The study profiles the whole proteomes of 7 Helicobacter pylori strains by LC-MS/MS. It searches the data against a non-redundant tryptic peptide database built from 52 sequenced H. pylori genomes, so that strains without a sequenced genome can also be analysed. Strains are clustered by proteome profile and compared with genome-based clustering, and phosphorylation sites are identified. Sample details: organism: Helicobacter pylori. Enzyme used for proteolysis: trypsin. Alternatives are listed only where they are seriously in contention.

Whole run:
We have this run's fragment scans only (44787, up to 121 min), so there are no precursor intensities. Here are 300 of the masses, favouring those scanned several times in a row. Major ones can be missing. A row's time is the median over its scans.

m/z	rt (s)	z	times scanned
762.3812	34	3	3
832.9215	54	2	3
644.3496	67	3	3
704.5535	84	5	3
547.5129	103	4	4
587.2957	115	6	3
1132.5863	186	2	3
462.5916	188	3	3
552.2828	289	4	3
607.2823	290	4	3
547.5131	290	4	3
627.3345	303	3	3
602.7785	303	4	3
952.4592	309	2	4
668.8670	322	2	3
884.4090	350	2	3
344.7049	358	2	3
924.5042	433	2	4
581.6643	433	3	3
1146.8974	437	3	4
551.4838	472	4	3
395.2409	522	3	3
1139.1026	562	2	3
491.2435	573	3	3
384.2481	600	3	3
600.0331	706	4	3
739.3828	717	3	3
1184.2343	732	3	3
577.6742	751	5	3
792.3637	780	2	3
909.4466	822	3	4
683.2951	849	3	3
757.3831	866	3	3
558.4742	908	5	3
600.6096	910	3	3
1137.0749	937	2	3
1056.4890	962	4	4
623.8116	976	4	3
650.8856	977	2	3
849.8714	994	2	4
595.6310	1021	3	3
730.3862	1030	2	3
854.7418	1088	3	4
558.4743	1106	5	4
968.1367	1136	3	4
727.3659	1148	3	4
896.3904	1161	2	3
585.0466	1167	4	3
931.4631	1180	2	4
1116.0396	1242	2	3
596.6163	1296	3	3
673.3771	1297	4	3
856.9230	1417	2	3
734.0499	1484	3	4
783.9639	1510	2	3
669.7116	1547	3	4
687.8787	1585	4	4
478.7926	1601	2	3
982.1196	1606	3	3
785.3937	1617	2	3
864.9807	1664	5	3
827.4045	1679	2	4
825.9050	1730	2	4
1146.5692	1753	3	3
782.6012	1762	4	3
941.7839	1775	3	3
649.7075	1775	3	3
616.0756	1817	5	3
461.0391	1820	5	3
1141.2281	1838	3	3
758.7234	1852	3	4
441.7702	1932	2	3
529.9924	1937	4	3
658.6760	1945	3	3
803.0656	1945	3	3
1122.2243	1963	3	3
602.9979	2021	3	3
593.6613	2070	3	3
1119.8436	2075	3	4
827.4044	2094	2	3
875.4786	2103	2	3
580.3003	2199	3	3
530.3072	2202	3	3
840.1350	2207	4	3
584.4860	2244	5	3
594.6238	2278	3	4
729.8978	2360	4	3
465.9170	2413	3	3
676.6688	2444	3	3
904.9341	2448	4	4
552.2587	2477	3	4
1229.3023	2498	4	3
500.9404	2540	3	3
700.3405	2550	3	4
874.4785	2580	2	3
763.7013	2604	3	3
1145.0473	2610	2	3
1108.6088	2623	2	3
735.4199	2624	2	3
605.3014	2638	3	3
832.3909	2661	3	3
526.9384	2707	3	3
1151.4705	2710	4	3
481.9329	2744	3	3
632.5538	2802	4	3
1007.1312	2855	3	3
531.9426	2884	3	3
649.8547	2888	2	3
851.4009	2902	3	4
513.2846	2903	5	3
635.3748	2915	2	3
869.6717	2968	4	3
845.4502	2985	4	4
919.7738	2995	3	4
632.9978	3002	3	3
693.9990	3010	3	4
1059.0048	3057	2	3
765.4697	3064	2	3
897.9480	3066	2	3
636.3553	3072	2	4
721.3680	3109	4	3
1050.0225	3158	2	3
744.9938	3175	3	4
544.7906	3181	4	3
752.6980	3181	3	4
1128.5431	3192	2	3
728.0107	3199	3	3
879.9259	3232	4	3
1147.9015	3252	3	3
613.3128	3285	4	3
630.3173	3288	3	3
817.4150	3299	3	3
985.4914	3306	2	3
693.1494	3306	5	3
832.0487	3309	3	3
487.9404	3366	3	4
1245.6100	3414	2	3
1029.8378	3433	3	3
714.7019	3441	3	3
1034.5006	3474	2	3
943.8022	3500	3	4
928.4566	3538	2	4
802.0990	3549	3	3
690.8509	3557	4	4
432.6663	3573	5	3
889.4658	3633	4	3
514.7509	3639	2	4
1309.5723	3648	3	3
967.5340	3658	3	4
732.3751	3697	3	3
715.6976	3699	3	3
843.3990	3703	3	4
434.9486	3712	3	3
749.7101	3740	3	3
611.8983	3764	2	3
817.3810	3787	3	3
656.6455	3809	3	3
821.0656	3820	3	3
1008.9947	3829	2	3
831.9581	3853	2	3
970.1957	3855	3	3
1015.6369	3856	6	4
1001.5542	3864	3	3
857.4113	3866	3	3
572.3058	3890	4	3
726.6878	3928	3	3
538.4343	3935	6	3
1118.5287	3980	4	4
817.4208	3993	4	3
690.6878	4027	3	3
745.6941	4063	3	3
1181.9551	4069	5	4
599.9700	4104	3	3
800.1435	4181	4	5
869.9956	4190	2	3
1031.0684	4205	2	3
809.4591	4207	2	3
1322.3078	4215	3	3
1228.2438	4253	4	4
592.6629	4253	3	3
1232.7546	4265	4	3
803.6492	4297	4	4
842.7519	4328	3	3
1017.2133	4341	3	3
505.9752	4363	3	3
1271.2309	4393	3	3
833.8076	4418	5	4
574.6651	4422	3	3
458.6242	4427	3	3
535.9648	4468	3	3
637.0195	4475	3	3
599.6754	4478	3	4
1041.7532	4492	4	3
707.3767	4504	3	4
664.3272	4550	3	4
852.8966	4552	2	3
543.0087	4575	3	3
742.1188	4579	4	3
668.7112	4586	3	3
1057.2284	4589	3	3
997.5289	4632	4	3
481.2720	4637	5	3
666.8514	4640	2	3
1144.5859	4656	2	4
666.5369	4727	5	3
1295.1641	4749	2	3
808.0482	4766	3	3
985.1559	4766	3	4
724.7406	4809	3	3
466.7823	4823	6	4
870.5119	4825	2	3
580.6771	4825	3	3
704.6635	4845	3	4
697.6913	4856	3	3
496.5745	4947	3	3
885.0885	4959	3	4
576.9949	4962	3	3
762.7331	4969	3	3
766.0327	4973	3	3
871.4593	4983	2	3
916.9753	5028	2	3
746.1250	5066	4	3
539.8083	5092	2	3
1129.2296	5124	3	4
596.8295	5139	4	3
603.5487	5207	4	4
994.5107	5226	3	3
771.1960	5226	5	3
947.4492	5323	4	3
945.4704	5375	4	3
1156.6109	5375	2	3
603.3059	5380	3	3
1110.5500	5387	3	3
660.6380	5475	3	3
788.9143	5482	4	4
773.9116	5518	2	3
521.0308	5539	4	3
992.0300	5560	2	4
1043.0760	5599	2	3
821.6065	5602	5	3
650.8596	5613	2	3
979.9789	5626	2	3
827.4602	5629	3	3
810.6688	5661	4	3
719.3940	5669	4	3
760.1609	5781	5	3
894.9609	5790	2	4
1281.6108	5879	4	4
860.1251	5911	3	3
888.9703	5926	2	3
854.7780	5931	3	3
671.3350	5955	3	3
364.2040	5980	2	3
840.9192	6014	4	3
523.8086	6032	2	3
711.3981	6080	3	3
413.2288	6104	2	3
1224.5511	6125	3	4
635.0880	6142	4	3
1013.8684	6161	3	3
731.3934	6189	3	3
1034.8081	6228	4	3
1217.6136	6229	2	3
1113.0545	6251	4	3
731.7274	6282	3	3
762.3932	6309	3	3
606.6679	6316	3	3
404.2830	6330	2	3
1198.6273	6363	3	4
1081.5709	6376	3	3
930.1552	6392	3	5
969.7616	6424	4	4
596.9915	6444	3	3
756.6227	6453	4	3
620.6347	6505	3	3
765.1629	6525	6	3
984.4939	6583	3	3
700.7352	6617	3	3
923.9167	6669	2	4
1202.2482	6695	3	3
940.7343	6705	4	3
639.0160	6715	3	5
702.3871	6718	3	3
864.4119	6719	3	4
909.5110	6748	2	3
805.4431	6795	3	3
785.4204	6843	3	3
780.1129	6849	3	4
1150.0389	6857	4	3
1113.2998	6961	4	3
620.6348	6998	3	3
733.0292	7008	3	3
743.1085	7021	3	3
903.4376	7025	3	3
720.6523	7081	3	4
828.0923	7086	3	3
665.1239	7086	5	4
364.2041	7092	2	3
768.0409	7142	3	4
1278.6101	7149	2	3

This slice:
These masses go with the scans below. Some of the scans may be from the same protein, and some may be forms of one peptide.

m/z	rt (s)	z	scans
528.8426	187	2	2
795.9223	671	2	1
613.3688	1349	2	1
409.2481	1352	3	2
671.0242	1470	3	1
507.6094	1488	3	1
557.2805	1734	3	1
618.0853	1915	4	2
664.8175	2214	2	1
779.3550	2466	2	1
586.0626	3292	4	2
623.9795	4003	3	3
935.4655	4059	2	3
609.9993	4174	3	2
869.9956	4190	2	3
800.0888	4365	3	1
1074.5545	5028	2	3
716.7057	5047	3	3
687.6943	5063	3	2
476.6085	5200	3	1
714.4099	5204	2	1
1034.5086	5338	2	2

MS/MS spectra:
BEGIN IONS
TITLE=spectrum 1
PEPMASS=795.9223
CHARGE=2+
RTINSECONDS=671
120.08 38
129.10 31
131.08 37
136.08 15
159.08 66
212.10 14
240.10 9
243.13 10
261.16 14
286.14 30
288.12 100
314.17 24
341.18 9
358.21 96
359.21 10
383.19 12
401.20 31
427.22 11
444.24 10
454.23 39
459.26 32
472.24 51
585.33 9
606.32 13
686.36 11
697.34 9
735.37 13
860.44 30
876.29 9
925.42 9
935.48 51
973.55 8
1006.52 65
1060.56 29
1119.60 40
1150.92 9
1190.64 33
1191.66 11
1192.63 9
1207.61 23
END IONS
Sequence: SAELAIASLEFTPNK
Chance of being right: 99%
Source protein: Large ribosomal subunit protein uL22 (rplV, A0A0B2E3S9)
Interpreted peaks:
F immonium 120.08
y1-H2O 129.10
a2 131.08
b2 159.08
internal PN 212.10
internal EL 243.13
y2 261.16
b3 288.12
internal AEL 314.17
y3-NH3 341.18
y3 358.21
b4-H2O 383.19
b4 401.20
a5 444.24
b5-H2O 454.23
y4 459.26
b5 472.24
b6 585.33
y5 606.32
y6 735.37
y8 935.48
y9 1006.52
y10 1119.60
y11 1190.64

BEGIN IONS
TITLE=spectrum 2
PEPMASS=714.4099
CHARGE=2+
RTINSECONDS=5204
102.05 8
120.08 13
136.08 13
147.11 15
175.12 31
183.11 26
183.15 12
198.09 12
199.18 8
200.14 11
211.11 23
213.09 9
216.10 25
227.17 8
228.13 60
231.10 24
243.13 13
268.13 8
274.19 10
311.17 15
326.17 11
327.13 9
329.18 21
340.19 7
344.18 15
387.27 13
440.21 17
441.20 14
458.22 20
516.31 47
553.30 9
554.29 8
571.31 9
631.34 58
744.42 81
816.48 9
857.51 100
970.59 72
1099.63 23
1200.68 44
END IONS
Sequence: LNTELLLDEIVR
Chance of being right: 99%
Source protein: Fe(2+) transporter FeoB (feoB, O25396)
Interpreted peaks:
E immonium 102.05
y1 175.12
internal NT-H2O 198.09
internal LL-CO 199.18
a2 200.14
b2-NH3 211.11
internal TE-H2O 213.09
internal NT 216.10
internal LL 227.17
b2 228.13
internal TE 231.10
internal EL 243.13
y2 274.19
b3-H2O 311.17
internal TEL-H2O 326.17
b3 329.18
internal TEL 344.18
y3 387.27
b4-H2O 440.21
b4-NH3 441.20
b4 458.22
y4 516.31
b5-H2O 553.30
b5 571.31
y5 631.34
y6 744.42
y7 857.51
y8 970.59
y9 1099.63
y10 1200.68

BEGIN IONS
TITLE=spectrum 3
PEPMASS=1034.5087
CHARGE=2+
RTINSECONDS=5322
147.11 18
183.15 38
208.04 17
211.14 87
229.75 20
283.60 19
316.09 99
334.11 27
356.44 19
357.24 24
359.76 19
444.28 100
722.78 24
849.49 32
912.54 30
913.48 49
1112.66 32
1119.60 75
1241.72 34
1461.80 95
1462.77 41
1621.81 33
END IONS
Sequence: EGM(+15.99)LC(+57.02)GYESIQNLLSPLK
Chance of being right: 99%
Source protein: Cag pathogenicity island protein (HP0522, Q75XQ7)
Interpreted peaks:
y1 147.11
internal PL-CO 183.15
internal PL 211.14
b3-H2O 316.09
b3 334.11
y3 357.24
y4 444.28
y8 912.54
y10 1112.66
y11 1241.72
y13 1461.80
y14 1621.81

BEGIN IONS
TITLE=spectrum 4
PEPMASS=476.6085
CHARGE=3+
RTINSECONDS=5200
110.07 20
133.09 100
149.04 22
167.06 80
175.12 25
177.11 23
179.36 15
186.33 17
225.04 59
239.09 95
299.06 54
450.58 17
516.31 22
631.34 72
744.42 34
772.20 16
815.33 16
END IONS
Same neutral mass as scan 2, in a different charge state and at about the same time. The peaks in common include that scan's y1, y4, y5 and y6.
Sequence: LNTELLLDEIVR
Chance of being right: 90%
Source protein: Fe(2+) transporter FeoB (feoB, O25396)
Interpreted peaks:
y1 175.12
y4 516.31
y5 631.34
y6 744.42

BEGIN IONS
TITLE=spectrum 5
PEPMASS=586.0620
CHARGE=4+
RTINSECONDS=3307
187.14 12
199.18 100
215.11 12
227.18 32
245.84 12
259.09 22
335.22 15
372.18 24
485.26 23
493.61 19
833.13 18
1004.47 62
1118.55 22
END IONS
Sequence: LIEELIANSQLIANEEEREK
Chance of being right: 60%
Lower-ranked matches: something unlisted (40%)
Source protein: Cag pathogenicity island protein (HP0522, Q75XQ7), if the peptide is right
Interpreted peaks:
a2 199.18
b2 227.18
internal EE 259.09
internal IEE 372.18
b4 485.26
y8 1004.47

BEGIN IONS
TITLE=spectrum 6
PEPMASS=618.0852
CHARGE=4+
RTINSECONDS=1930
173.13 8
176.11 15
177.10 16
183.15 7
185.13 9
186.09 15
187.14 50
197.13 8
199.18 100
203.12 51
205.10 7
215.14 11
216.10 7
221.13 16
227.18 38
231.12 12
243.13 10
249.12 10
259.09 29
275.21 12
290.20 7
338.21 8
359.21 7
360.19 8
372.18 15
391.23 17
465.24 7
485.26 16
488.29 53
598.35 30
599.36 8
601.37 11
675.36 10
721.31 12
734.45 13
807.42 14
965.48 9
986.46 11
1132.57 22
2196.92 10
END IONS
Sequence: LIEELIANSQLIANEEEREKK
Chance of being right: 90%
Source protein: Cag pathogenicity island protein (HP0522, Q75XQ7)
Interpreted peaks:
a2 199.18
b2 227.18
y2 275.21
b3-H2O 338.21
internal IEE 372.18
y7-H2O 2+ 465.24
b4 485.26
b5 598.35
y9 1132.57

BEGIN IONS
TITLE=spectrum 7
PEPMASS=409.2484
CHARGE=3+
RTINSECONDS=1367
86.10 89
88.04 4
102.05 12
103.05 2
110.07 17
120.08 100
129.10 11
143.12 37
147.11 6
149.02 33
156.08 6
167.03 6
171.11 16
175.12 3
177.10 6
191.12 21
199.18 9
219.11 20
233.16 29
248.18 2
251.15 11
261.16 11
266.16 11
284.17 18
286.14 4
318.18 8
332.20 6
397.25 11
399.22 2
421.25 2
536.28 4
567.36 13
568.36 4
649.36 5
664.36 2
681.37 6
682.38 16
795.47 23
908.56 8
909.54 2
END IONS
Sequence: VAFLLDGILHK
Chance of being right: 99%
Source protein: Fe(2+) transporter FeoB (feoB, O25396)
Interpreted peaks:
L/I immonium 86.10
D immonium 88.04
H immonium 110.07
F immonium 120.08
y1-H2O 129.10
a2 143.12
y1 147.11
b2 171.11
internal AF-CO 191.12
internal AF 219.11
internal FL-CO 233.16
internal LH 251.15
internal FL 261.16
y2-H2O 266.16
y2 284.17
internal LDG 286.14
b3 318.18
internal AFL 332.20
y3 397.25
internal LLDG 399.22
internal GILH 421.25
y5 567.36
y6 682.38
y7 795.47
y8 908.56

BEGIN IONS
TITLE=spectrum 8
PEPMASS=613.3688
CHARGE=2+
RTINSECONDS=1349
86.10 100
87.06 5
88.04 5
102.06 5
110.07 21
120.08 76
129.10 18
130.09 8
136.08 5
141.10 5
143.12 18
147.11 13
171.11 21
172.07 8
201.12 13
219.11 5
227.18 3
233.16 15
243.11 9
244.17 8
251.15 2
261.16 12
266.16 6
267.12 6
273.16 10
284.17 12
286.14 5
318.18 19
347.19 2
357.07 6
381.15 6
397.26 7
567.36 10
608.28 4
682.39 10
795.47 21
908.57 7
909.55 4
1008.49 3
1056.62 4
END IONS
Same neutral mass as scan 7, in a different charge state and at about the same time. Recurring here: that scan's b2, b3, y1, y2, y3, y5, y6 and y7.
Sequence: VAFLLDGILHK
Chance of being right: 99%
Source protein: Fe(2+) transporter FeoB (feoB, O25396)
Interpreted peaks:
L/I immonium 86.10
D immonium 88.04
H immonium 110.07
F immonium 120.08
y1-H2O 129.10
y1-NH3 130.09
a2 143.12
y1 147.11
b2 171.11
internal AF 219.11
internal LL 227.18
internal FL-CO 233.16
internal LH 251.15
internal FL 261.16
y2-H2O 266.16
y2 284.17
internal LDG 286.14
b3 318.18
y3 397.26
y5 567.36
y6 682.39
y7 795.47

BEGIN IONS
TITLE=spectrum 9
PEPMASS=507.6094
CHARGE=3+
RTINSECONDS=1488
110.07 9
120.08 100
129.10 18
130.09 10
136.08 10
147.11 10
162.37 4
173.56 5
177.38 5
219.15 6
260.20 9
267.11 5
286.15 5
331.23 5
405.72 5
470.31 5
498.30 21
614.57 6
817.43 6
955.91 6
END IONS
Sequence: ERLVFDGMEIALK
Chance of being right: 99%
Source protein: Type III pantothenate kinase (coaX, A0A7G1HQU3)
Interpreted peaks:
F immonium 120.08
y1-H2O 129.10
y1-NH3 130.09
y1 147.11
y2 260.20
b2 286.15
y3 331.23
a4 470.31
b4 498.30
b7 817.43

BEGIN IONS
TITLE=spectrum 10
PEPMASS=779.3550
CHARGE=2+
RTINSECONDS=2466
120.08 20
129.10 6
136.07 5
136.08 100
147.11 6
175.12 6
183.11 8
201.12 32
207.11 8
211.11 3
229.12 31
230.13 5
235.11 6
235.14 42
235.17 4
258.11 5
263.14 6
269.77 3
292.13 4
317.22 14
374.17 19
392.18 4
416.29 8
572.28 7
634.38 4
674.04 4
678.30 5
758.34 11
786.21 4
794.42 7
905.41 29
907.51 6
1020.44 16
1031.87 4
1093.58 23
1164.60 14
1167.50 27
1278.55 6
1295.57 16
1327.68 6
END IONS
Sequence: YVQFDFGESFYR
Chance of being right: 99%
Source protein: Microcin C ABC transporter permease YejB (HK440_06930, A0AAE7DV09)
Interpreted peaks:
F immonium 120.08
Y immonium 136.08
y1 175.12
internal SF-CO 207.11
internal SF 235.11
a2 235.14
b2 263.14
b3-NH3 374.17
y4 572.28
y6 758.34
y7 905.41
y8 1020.44
y9 1167.50
y10-NH3 1278.55
y10 1295.57
Probably mixed in: EVYAGEIC(+57.02)AFVGLK (2+, m/z 778.40): y1 147.11, b2 229.12, y3 317.22, b3 392.18, y4 416.29, y7 794.42, y8 907.51, y11 1164.60

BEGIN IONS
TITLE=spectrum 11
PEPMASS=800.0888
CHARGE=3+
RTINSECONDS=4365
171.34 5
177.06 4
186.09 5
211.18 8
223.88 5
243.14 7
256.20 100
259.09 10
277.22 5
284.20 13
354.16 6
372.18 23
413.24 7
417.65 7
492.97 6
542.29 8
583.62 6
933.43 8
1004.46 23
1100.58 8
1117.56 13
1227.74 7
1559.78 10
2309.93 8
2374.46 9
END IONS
Sequence: (+57.02)-LIEELIANSQLIANEEEREK
Chance of being right: 40%
Lower-ranked matches: something unlisted (60%)
Source protein: Cag pathogenicity island protein (HP0522, Q75XQ7), if the peptide is right
Interpreted peaks:
internal AN 186.09
internal IE 243.14
a2 256.20
internal EE 259.09
b2 284.20
internal IEE 372.18
b3 413.24
b4 542.29
y7 933.43
y8 1004.46
y9 1117.56
y13 1559.78

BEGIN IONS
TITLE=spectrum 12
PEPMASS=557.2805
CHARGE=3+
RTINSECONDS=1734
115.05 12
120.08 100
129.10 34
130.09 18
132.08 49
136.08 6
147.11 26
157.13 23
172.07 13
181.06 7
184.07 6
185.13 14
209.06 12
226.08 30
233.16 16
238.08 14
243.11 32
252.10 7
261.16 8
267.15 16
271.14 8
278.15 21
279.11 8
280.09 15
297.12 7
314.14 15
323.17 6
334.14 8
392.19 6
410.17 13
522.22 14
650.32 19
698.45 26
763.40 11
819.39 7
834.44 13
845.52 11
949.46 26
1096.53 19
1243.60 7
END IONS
Sequence: NQALFFDAIKDEMK
Chance of being right: 99%
Source protein: Probable iron chelatin transport ATP-binding protein HP_0888 (HP_0888, O05732) (or a close relative)
Interpreted peaks:
F immonium 120.08
y1-H2O 129.10
y1-NH3 130.09
y1 147.11
internal AL-CO 157.13
internal AL 185.13
b2-NH3 226.08
internal LF-CO 233.16
b2 243.11
internal LF 261.16
y2 278.15
b3-NH3 297.12
b3 314.14
internal FDA 334.14
internal FFD 410.17
y4 522.22
y5 650.32
y6 763.40
y7 834.44
y8 949.46
y9 1096.53
y10 1243.60

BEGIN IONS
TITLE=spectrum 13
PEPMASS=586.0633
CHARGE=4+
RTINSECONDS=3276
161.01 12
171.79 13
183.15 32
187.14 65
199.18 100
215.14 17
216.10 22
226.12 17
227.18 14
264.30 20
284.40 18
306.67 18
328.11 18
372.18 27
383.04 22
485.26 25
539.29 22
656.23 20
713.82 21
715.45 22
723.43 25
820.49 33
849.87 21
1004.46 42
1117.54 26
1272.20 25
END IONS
Sequence: LIEELIANSQLIANEEEREK
Chance of being right: 60%
Lower-ranked matches: something unlisted (40%)
Source protein: Cag pathogenicity island protein (HP0522, Q75XQ7), if the peptide is right
Interpreted peaks:
a2 199.18
b2 227.18
b4 485.26
y8 1004.46
y9 1117.54

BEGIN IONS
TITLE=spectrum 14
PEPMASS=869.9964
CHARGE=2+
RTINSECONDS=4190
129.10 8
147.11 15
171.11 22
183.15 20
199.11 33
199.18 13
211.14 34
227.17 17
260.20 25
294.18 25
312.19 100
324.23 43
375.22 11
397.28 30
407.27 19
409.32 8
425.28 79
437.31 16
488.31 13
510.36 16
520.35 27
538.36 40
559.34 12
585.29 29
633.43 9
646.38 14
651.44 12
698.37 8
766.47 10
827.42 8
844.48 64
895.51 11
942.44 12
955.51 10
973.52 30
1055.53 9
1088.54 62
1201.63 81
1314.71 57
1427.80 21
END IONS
Sequence: TPLLLLDEPTSALDLK
Chance of being right: 99%
Source protein: Probable iron chelatin transport ATP-binding protein HP_0888 (HP_0888, O05732) (or a close relative)
Interpreted peaks:
y1-H2O 129.10
y1 147.11
a2 171.11
internal PL-CO 183.15
b2 199.11
internal LL-CO 199.18
internal PL 211.14
internal LL 227.17
y2 260.20
b3-H2O 294.18
b3 312.19
internal PLL 324.23
y3 375.22
a4 397.28
b4-H2O 407.27
b4 425.28
internal PLLL 437.31
y4 488.31
a5 510.36
b5-H2O 520.35
b5 538.36
y5 559.34
internal PTSALD 585.29
b6-H2O 633.43
y6 646.38
b6 651.44
b7 766.47
y8 844.48
b8 895.51
y9-H2O 955.51
y9 973.52
y10 1088.54
y11 1201.63
y12 1314.71
y13 1427.80

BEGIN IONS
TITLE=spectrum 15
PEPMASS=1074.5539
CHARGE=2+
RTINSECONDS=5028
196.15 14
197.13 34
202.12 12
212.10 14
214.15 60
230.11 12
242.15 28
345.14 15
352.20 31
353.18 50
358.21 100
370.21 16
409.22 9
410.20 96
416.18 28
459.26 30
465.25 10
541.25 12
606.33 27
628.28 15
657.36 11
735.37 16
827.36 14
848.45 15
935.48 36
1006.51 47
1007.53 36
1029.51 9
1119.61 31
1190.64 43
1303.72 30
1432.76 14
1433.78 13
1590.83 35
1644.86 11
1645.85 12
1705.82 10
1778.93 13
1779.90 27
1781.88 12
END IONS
Compared with scan 1, this peptide measures about 557.26 Da heavier. Recurring here: that scan's y3, y4, y5, y6, y8, y9, y10 and y11. Moved by the same mass: that scan's b5 to 1029.51 (b10 here).
Sequence: QIQGMSAELAIASLEFTPNK
Chance of being right: 99%
Source protein: Large ribosomal subunit protein uL22 (rplV, A0A0B2E3S9)
Interpreted peaks:
internal PN 212.10
a2 214.15
b2 242.15
b3-H2O 352.20
b3-NH3 353.18
y3 358.21
b3 370.21
b4-H2O 409.22
b4-NH3 410.20
y4 459.26
b5-NH3 541.25
y5 606.33
b6-NH3 628.28
y6 735.37
b8-H2O 827.36
y7 848.45
y8 935.48
y9 1006.51
b10 1029.51
y10 1119.61
y11 1190.64
y12 1303.72
y13 1432.76
y15 1590.83
y17 1778.93

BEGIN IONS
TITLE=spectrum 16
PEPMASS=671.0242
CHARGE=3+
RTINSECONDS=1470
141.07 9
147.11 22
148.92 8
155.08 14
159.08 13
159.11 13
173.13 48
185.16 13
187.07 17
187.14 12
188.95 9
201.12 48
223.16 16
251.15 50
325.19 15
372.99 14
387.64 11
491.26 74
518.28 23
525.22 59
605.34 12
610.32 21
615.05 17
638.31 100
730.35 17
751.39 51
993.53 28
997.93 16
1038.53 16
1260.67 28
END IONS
Sequence: HLGGC(+57.02)ILPGLAQYIHAYK
Chance of being right: 90%
Source protein: Type III pantothenate kinase (coaX, A0A7G1HQU3)
Interpreted peaks:
y1 147.11
internal PG 155.08
a2 223.16
b2 251.15
y4 518.28
b5 525.22
a6 610.32
b6 638.31
b7 751.39
y8 993.53
y11 1260.67

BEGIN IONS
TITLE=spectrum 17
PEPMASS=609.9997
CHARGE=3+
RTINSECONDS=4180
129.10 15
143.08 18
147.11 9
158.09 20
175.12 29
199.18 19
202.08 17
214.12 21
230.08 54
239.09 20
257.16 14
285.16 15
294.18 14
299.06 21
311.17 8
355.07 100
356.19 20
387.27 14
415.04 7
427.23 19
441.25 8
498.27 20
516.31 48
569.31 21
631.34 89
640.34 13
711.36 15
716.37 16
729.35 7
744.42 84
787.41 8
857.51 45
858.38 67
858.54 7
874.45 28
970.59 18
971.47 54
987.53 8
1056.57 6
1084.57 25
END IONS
Compared with scan 2, this peptide measures about 400.17 Da heavier. The peaks in common include that scan's y1, y3, y4, y5, y6, y7 and y8. Moved by the same mass: that scan's b3 to 729.35 (b6 here), b5 to 971.47 (b8 here).
Sequence: EDRLNTELLLDEIVR
Chance of being right: 99%
Source protein: Fe(2+) transporter FeoB (feoB, O25396)
Interpreted peaks:
y1-NH3 158.09
y1 175.12
y2-NH3 257.16
y3 387.27
y4 516.31
y5 631.34
b6 729.35
y6 744.42
y7 857.51
y8 970.59
b8 971.47
a9 1056.57
b9 1084.57

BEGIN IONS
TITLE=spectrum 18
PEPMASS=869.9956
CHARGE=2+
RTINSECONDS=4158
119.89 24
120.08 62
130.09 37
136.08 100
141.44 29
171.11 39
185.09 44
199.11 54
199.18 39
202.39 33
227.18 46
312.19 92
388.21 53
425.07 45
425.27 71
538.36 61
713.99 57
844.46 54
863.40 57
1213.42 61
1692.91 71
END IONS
Same precursor as scan 14. The peaks in common include that scan's b2, b3, b4, b5 and y8.
Sequence: TPLLLLDEPTSALDLK
Chance of being right: 90%
Source protein: Probable iron chelatin transport ATP-binding protein HP_0888 (HP_0888, O05732) (or a close relative)
Interpreted peaks:
y1-NH3 130.09
a2 171.11
b2 199.11
b3 312.19
b4 425.27
b5 538.36
y8 844.46

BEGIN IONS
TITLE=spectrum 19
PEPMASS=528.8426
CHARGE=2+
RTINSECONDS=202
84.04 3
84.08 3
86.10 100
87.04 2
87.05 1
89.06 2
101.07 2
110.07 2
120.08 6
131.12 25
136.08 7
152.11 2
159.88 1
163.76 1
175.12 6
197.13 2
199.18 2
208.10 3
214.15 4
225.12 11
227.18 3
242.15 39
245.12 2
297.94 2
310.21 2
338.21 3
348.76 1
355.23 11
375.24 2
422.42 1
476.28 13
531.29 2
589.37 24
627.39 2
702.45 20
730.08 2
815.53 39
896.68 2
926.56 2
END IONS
Sequence: LQLILTLSR
Chance of being right: 99%
Source protein: ABC transporter ATP-binding protein (BB451_07675, A0AB73QMV4)
Interpreted peaks:
Q-NH3 immonium 84.04
L/I immonium 86.10
Q immonium 101.07
y1 175.12
internal LI-CO 199.18
a2 214.15
b2-NH3 225.12
internal LI 227.18
b2 242.15
y2-NH3 245.12
b3-NH3 338.21
b3 355.23
y3 375.24
y4 476.28
y5 589.37
y6 702.45
y7 815.53
y8-NH3 926.56

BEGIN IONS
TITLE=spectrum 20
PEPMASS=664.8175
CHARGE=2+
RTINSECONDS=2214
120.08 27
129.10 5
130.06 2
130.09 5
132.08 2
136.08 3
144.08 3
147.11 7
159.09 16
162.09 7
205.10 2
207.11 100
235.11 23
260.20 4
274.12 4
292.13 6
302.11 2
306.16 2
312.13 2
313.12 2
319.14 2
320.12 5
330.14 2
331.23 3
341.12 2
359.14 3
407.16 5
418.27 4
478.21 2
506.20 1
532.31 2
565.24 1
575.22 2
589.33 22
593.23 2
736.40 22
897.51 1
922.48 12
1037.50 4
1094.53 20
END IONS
Sequence: SFGDWFGNSALK
Chance of being right: 99%
Source protein: Cag pathogenicity island protein (HP0522, Q75XQ7)
Interpreted peaks:
F immonium 120.08
y1-H2O 129.10
y1-NH3 130.09
y1 147.11
W immonium 159.09
internal FG 205.10
a2 207.11
b2 235.11
y2 260.20
b3-H2O 274.12
b3 292.13
internal DW 302.11
internal FGN 319.14
internal FGD 320.12
internal GNSA 330.14
y3 331.23
internal GDW 359.14
b4 407.16
y4 418.27
internal FGDW 506.20
y5 532.31
a5 565.24
b5-H2O 575.22
y6 589.33
b5 593.23
y7 736.40
y8 922.48
y9 1037.50
y10 1094.53

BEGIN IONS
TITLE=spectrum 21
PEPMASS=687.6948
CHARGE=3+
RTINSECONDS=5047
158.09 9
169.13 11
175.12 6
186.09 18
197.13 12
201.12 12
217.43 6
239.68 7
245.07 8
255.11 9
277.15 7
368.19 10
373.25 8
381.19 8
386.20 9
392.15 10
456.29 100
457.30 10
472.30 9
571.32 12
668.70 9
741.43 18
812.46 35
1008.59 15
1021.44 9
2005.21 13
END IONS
Sequence: NASLYLFDEPVAGIDPIAR
Chance of being right: 90%
Source protein: ABC transporter ATP-binding protein (BB451_07675, A0AB73QMV4)
Interpreted peaks:
a2 158.09
internal PV-CO 169.13
y1 175.12
b2 186.09
internal PV 197.13
internal SL 201.12
b3-H2O 255.11
b4-H2O 368.19
b4 386.20
y4 456.29
y5 571.32
y7 741.43
y8 812.46
y10 1008.59

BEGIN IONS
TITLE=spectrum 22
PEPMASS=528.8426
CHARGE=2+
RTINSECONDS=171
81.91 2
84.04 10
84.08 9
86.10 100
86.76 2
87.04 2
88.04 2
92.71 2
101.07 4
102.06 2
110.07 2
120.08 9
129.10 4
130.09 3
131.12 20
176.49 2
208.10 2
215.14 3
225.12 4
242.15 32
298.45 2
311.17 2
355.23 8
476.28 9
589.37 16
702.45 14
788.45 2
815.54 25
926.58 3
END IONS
Same precursor as scan 19. Shared peaks include scan 19's b2, b3, y4, y5, y6 and y7.
Sequence: LQLILTLSR
Chance of being right: 99%
Source protein: ABC transporter ATP-binding protein (BB451_07675, A0AB73QMV4)
Interpreted peaks:
Q-NH3 immonium 84.04
L/I immonium 86.10
Q immonium 101.07
internal LT 215.14
b2-NH3 225.12
b2 242.15
b3 355.23
y4 476.28
y5 589.37
y6 702.45
y7 815.54

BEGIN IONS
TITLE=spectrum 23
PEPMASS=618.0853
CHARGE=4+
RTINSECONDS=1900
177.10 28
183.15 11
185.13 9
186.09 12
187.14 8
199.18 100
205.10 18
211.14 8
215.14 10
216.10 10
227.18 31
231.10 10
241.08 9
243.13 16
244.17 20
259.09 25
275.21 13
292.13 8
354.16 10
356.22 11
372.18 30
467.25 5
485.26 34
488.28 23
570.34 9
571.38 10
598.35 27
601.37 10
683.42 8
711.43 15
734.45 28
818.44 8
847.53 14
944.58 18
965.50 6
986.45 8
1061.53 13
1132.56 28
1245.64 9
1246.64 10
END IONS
The same precursor as scan 6. Recurring here: that scan's b2, b4, b5, y2 and y9.
Sequence: LIEELIANSQLIANEEEREKK
Chance of being right: 99%
Source protein: Cag pathogenicity island protein (HP0522, Q75XQ7)
Interpreted peaks:
internal IA 185.13
internal AN 186.09
a2 199.18
internal IE-CO 215.14
internal SQ 216.10
b2 227.18
internal EE-CO 231.10
internal EE-H2O 241.08
internal IE 243.13
internal EE 259.09
y2 275.21
internal IEE-H2O 354.16
b3 356.22
internal IEE 372.18
b4-H2O 467.25
b4 485.26
b5 598.35
b6 711.43
y6 818.44
y8 1061.53
y9 1132.56
y10 1245.64
y10 M+1 1246.64

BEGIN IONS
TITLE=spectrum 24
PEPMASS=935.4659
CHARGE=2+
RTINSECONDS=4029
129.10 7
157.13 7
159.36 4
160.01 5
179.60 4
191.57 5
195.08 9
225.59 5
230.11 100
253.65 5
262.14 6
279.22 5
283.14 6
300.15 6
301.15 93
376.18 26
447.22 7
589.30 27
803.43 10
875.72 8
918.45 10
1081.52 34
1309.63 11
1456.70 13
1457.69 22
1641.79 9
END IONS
Sequence: TQALFDIYDTLNVNDK
Chance of being right: 99%
Source protein: Cag pathogenicity island protein (HP0522, Q75XQ7)
Interpreted peaks:
y1-H2O 129.10
b2 230.11
y2 262.14
b3-H2O 283.14
b3 301.15
y3 376.18
internal ALFD 447.22
y5 589.30
y7 803.43
y8 918.45
y9 1081.52
y11 1309.63
y12 1456.70
y12 M+1 1457.69

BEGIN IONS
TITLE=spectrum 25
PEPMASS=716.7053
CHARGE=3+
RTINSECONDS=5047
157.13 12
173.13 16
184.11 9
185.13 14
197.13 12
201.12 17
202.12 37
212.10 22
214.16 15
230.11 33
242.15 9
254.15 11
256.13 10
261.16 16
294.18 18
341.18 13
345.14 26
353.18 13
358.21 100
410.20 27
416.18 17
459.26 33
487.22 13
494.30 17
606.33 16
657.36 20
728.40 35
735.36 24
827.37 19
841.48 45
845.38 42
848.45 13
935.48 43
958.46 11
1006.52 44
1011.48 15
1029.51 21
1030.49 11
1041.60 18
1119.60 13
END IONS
The same neutral mass as scan 15, at another charge and at about the same time. Recurring here: that scan's y3, y4, y5, y6, y7, y8, y9 and y10.
Sequence: QIQGMSAELAIASLEFTPNK
Chance of being right: 99%
Source protein: Large ribosomal subunit protein uL22 (rplV, A0A0B2E3S9)
Interpreted peaks:
internal LA-CO 157.13
internal SL-CO 173.13
internal PN-CO 184.11
internal LA 185.13
internal SL 201.12
internal PN 212.10
a2 214.16
b2 242.15
y2 261.16
y3-NH3 341.18
b3-NH3 353.18
y3 358.21
b4-NH3 410.20
y4 459.26
y5 606.33
y6 735.36
b8-H2O 827.37
b8 845.38
y7 848.45
y8 935.48
b9 958.46
y9 1006.52
b10-H2O 1011.48
b10 1029.51
y10 1119.60

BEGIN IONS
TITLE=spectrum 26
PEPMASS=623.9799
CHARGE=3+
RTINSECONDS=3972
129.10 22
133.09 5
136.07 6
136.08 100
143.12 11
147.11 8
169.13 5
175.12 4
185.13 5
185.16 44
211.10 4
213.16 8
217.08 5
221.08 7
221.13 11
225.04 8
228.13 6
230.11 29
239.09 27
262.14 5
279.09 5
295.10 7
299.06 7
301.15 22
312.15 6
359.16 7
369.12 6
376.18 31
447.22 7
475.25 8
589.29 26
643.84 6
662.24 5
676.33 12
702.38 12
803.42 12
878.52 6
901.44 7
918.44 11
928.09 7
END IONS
Same neutral mass as scan 24, in a different charge state. The peaks in common include scan 24's b2, b3, y2, y3, y5, y7 and y8.
Sequence: TQALFDIYDTLNVNDK
Chance of being right: 99%
Source protein: Cag pathogenicity island protein (HP0522, Q75XQ7)
Interpreted peaks:
y1-H2O 129.10
Y immonium 136.08
y1 147.11
internal AL 185.13
internal DT 217.08
internal LN 228.13
b2 230.11
y2 262.14
b3 301.15
y3-NH3 359.16
y3 376.18
internal ALFD 447.22
y4 475.25
y5 589.29
b6 676.33
y6 702.38
y7 803.42
y8 918.44

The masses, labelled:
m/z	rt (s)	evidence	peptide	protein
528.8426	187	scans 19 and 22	LQLILTLSR	ABC transporter ATP-binding protein (A0AB73QMV4)
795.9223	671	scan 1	SAELAIASLEFTPNK	rplV
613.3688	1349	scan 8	VAFLLDGILHK	feoB
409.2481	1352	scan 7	VAFLLDGILHK	feoB
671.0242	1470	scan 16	HLGGC(+57.02)ILPGLAQYIHAYK	coaX
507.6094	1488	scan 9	ERLVFDGMEIALK	coaX
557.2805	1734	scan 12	NQALFFDAIKDEMK	HP_0888 (or a close relative)
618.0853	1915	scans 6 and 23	LIEELIANSQLIANEEEREKK	Cag pathogenicity island protein (Q75XQ7)
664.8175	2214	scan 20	SFGDWFGNSALK	Cag pathogenicity island protein (Q75XQ7)
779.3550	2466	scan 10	YVQFDFGESFYR	Microcin C ABC transporter permease YejB (A0AAE7DV09)
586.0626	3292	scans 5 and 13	LIEELIANSQLIANEEEREK (uncertain)	Cag pathogenicity island protein (Q75XQ7), if the peptide is right
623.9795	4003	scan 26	TQALFDIYDTLNVNDK	Cag pathogenicity island protein (Q75XQ7)
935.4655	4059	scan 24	TQALFDIYDTLNVNDK	Cag pathogenicity island protein (Q75XQ7)
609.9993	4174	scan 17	EDRLNTELLLDEIVR	feoB
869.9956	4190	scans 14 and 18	TPLLLLDEPTSALDLK	HP_0888 (or a close relative)
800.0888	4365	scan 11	(+57.02)-LIEELIANSQLIANEEEREK (only a guess)	Cag pathogenicity island protein (Q75XQ7), if the peptide is right
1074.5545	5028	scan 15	QIQGMSAELAIASLEFTPNK	rplV
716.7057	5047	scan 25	QIQGMSAELAIASLEFTPNK	rplV
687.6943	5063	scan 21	NASLYLFDEPVAGIDPIAR	ABC transporter ATP-binding protein (A0AB73QMV4)
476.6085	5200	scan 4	LNTELLLDEIVR	feoB
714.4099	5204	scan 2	LNTELLLDEIVR	feoB
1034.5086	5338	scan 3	EGM(+15.99)LC(+57.02)GYESIQNLLSPLK	Cag pathogenicity island protein (Q75XQ7)

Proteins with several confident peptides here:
- Scans 1, 15 and 25: 2 peptides of Large ribosomal subunit protein uL22 (rplV, A0A0B2E3S9). These scans cover residues 22-41 of its 122 residues.
- Scans 2, 4, 7, 8 and 17: 3 peptides of Fe(2+) transporter FeoB (feoB, O25396). These scans cover residues 150-164 and 313-323 of its 642 residues.
- Scans 3, 6, 20, 23, 24 and 26: 4 peptides of Cag pathogenicity island protein (HP0522, Q75XQ7). These scans cover residues 74-101, 285-305 and 445-462 of its 481 residues. Scans 5, 11 and 13 may belong here too.
- Scans 9 and 16: 2 peptides of Type III pantothenate kinase (coaX, A0A7G1HQU3). These scans cover residues 117-134 and 203-215 of its 223 residues.
- Scans 12, 14 and 18: 2 peptides of Probable iron chelatin transport ATP-binding protein HP_0888 (HP_0888, O05732). These scans cover residues 158-187 of its 255 residues. Each could also come from a close relative.
- Scans 19, 21 and 22: 2 peptides of ABC transporter ATP-binding protein (BB451_07675, A0AB73QMV4). These scans cover residues 134-161 of its 228 residues.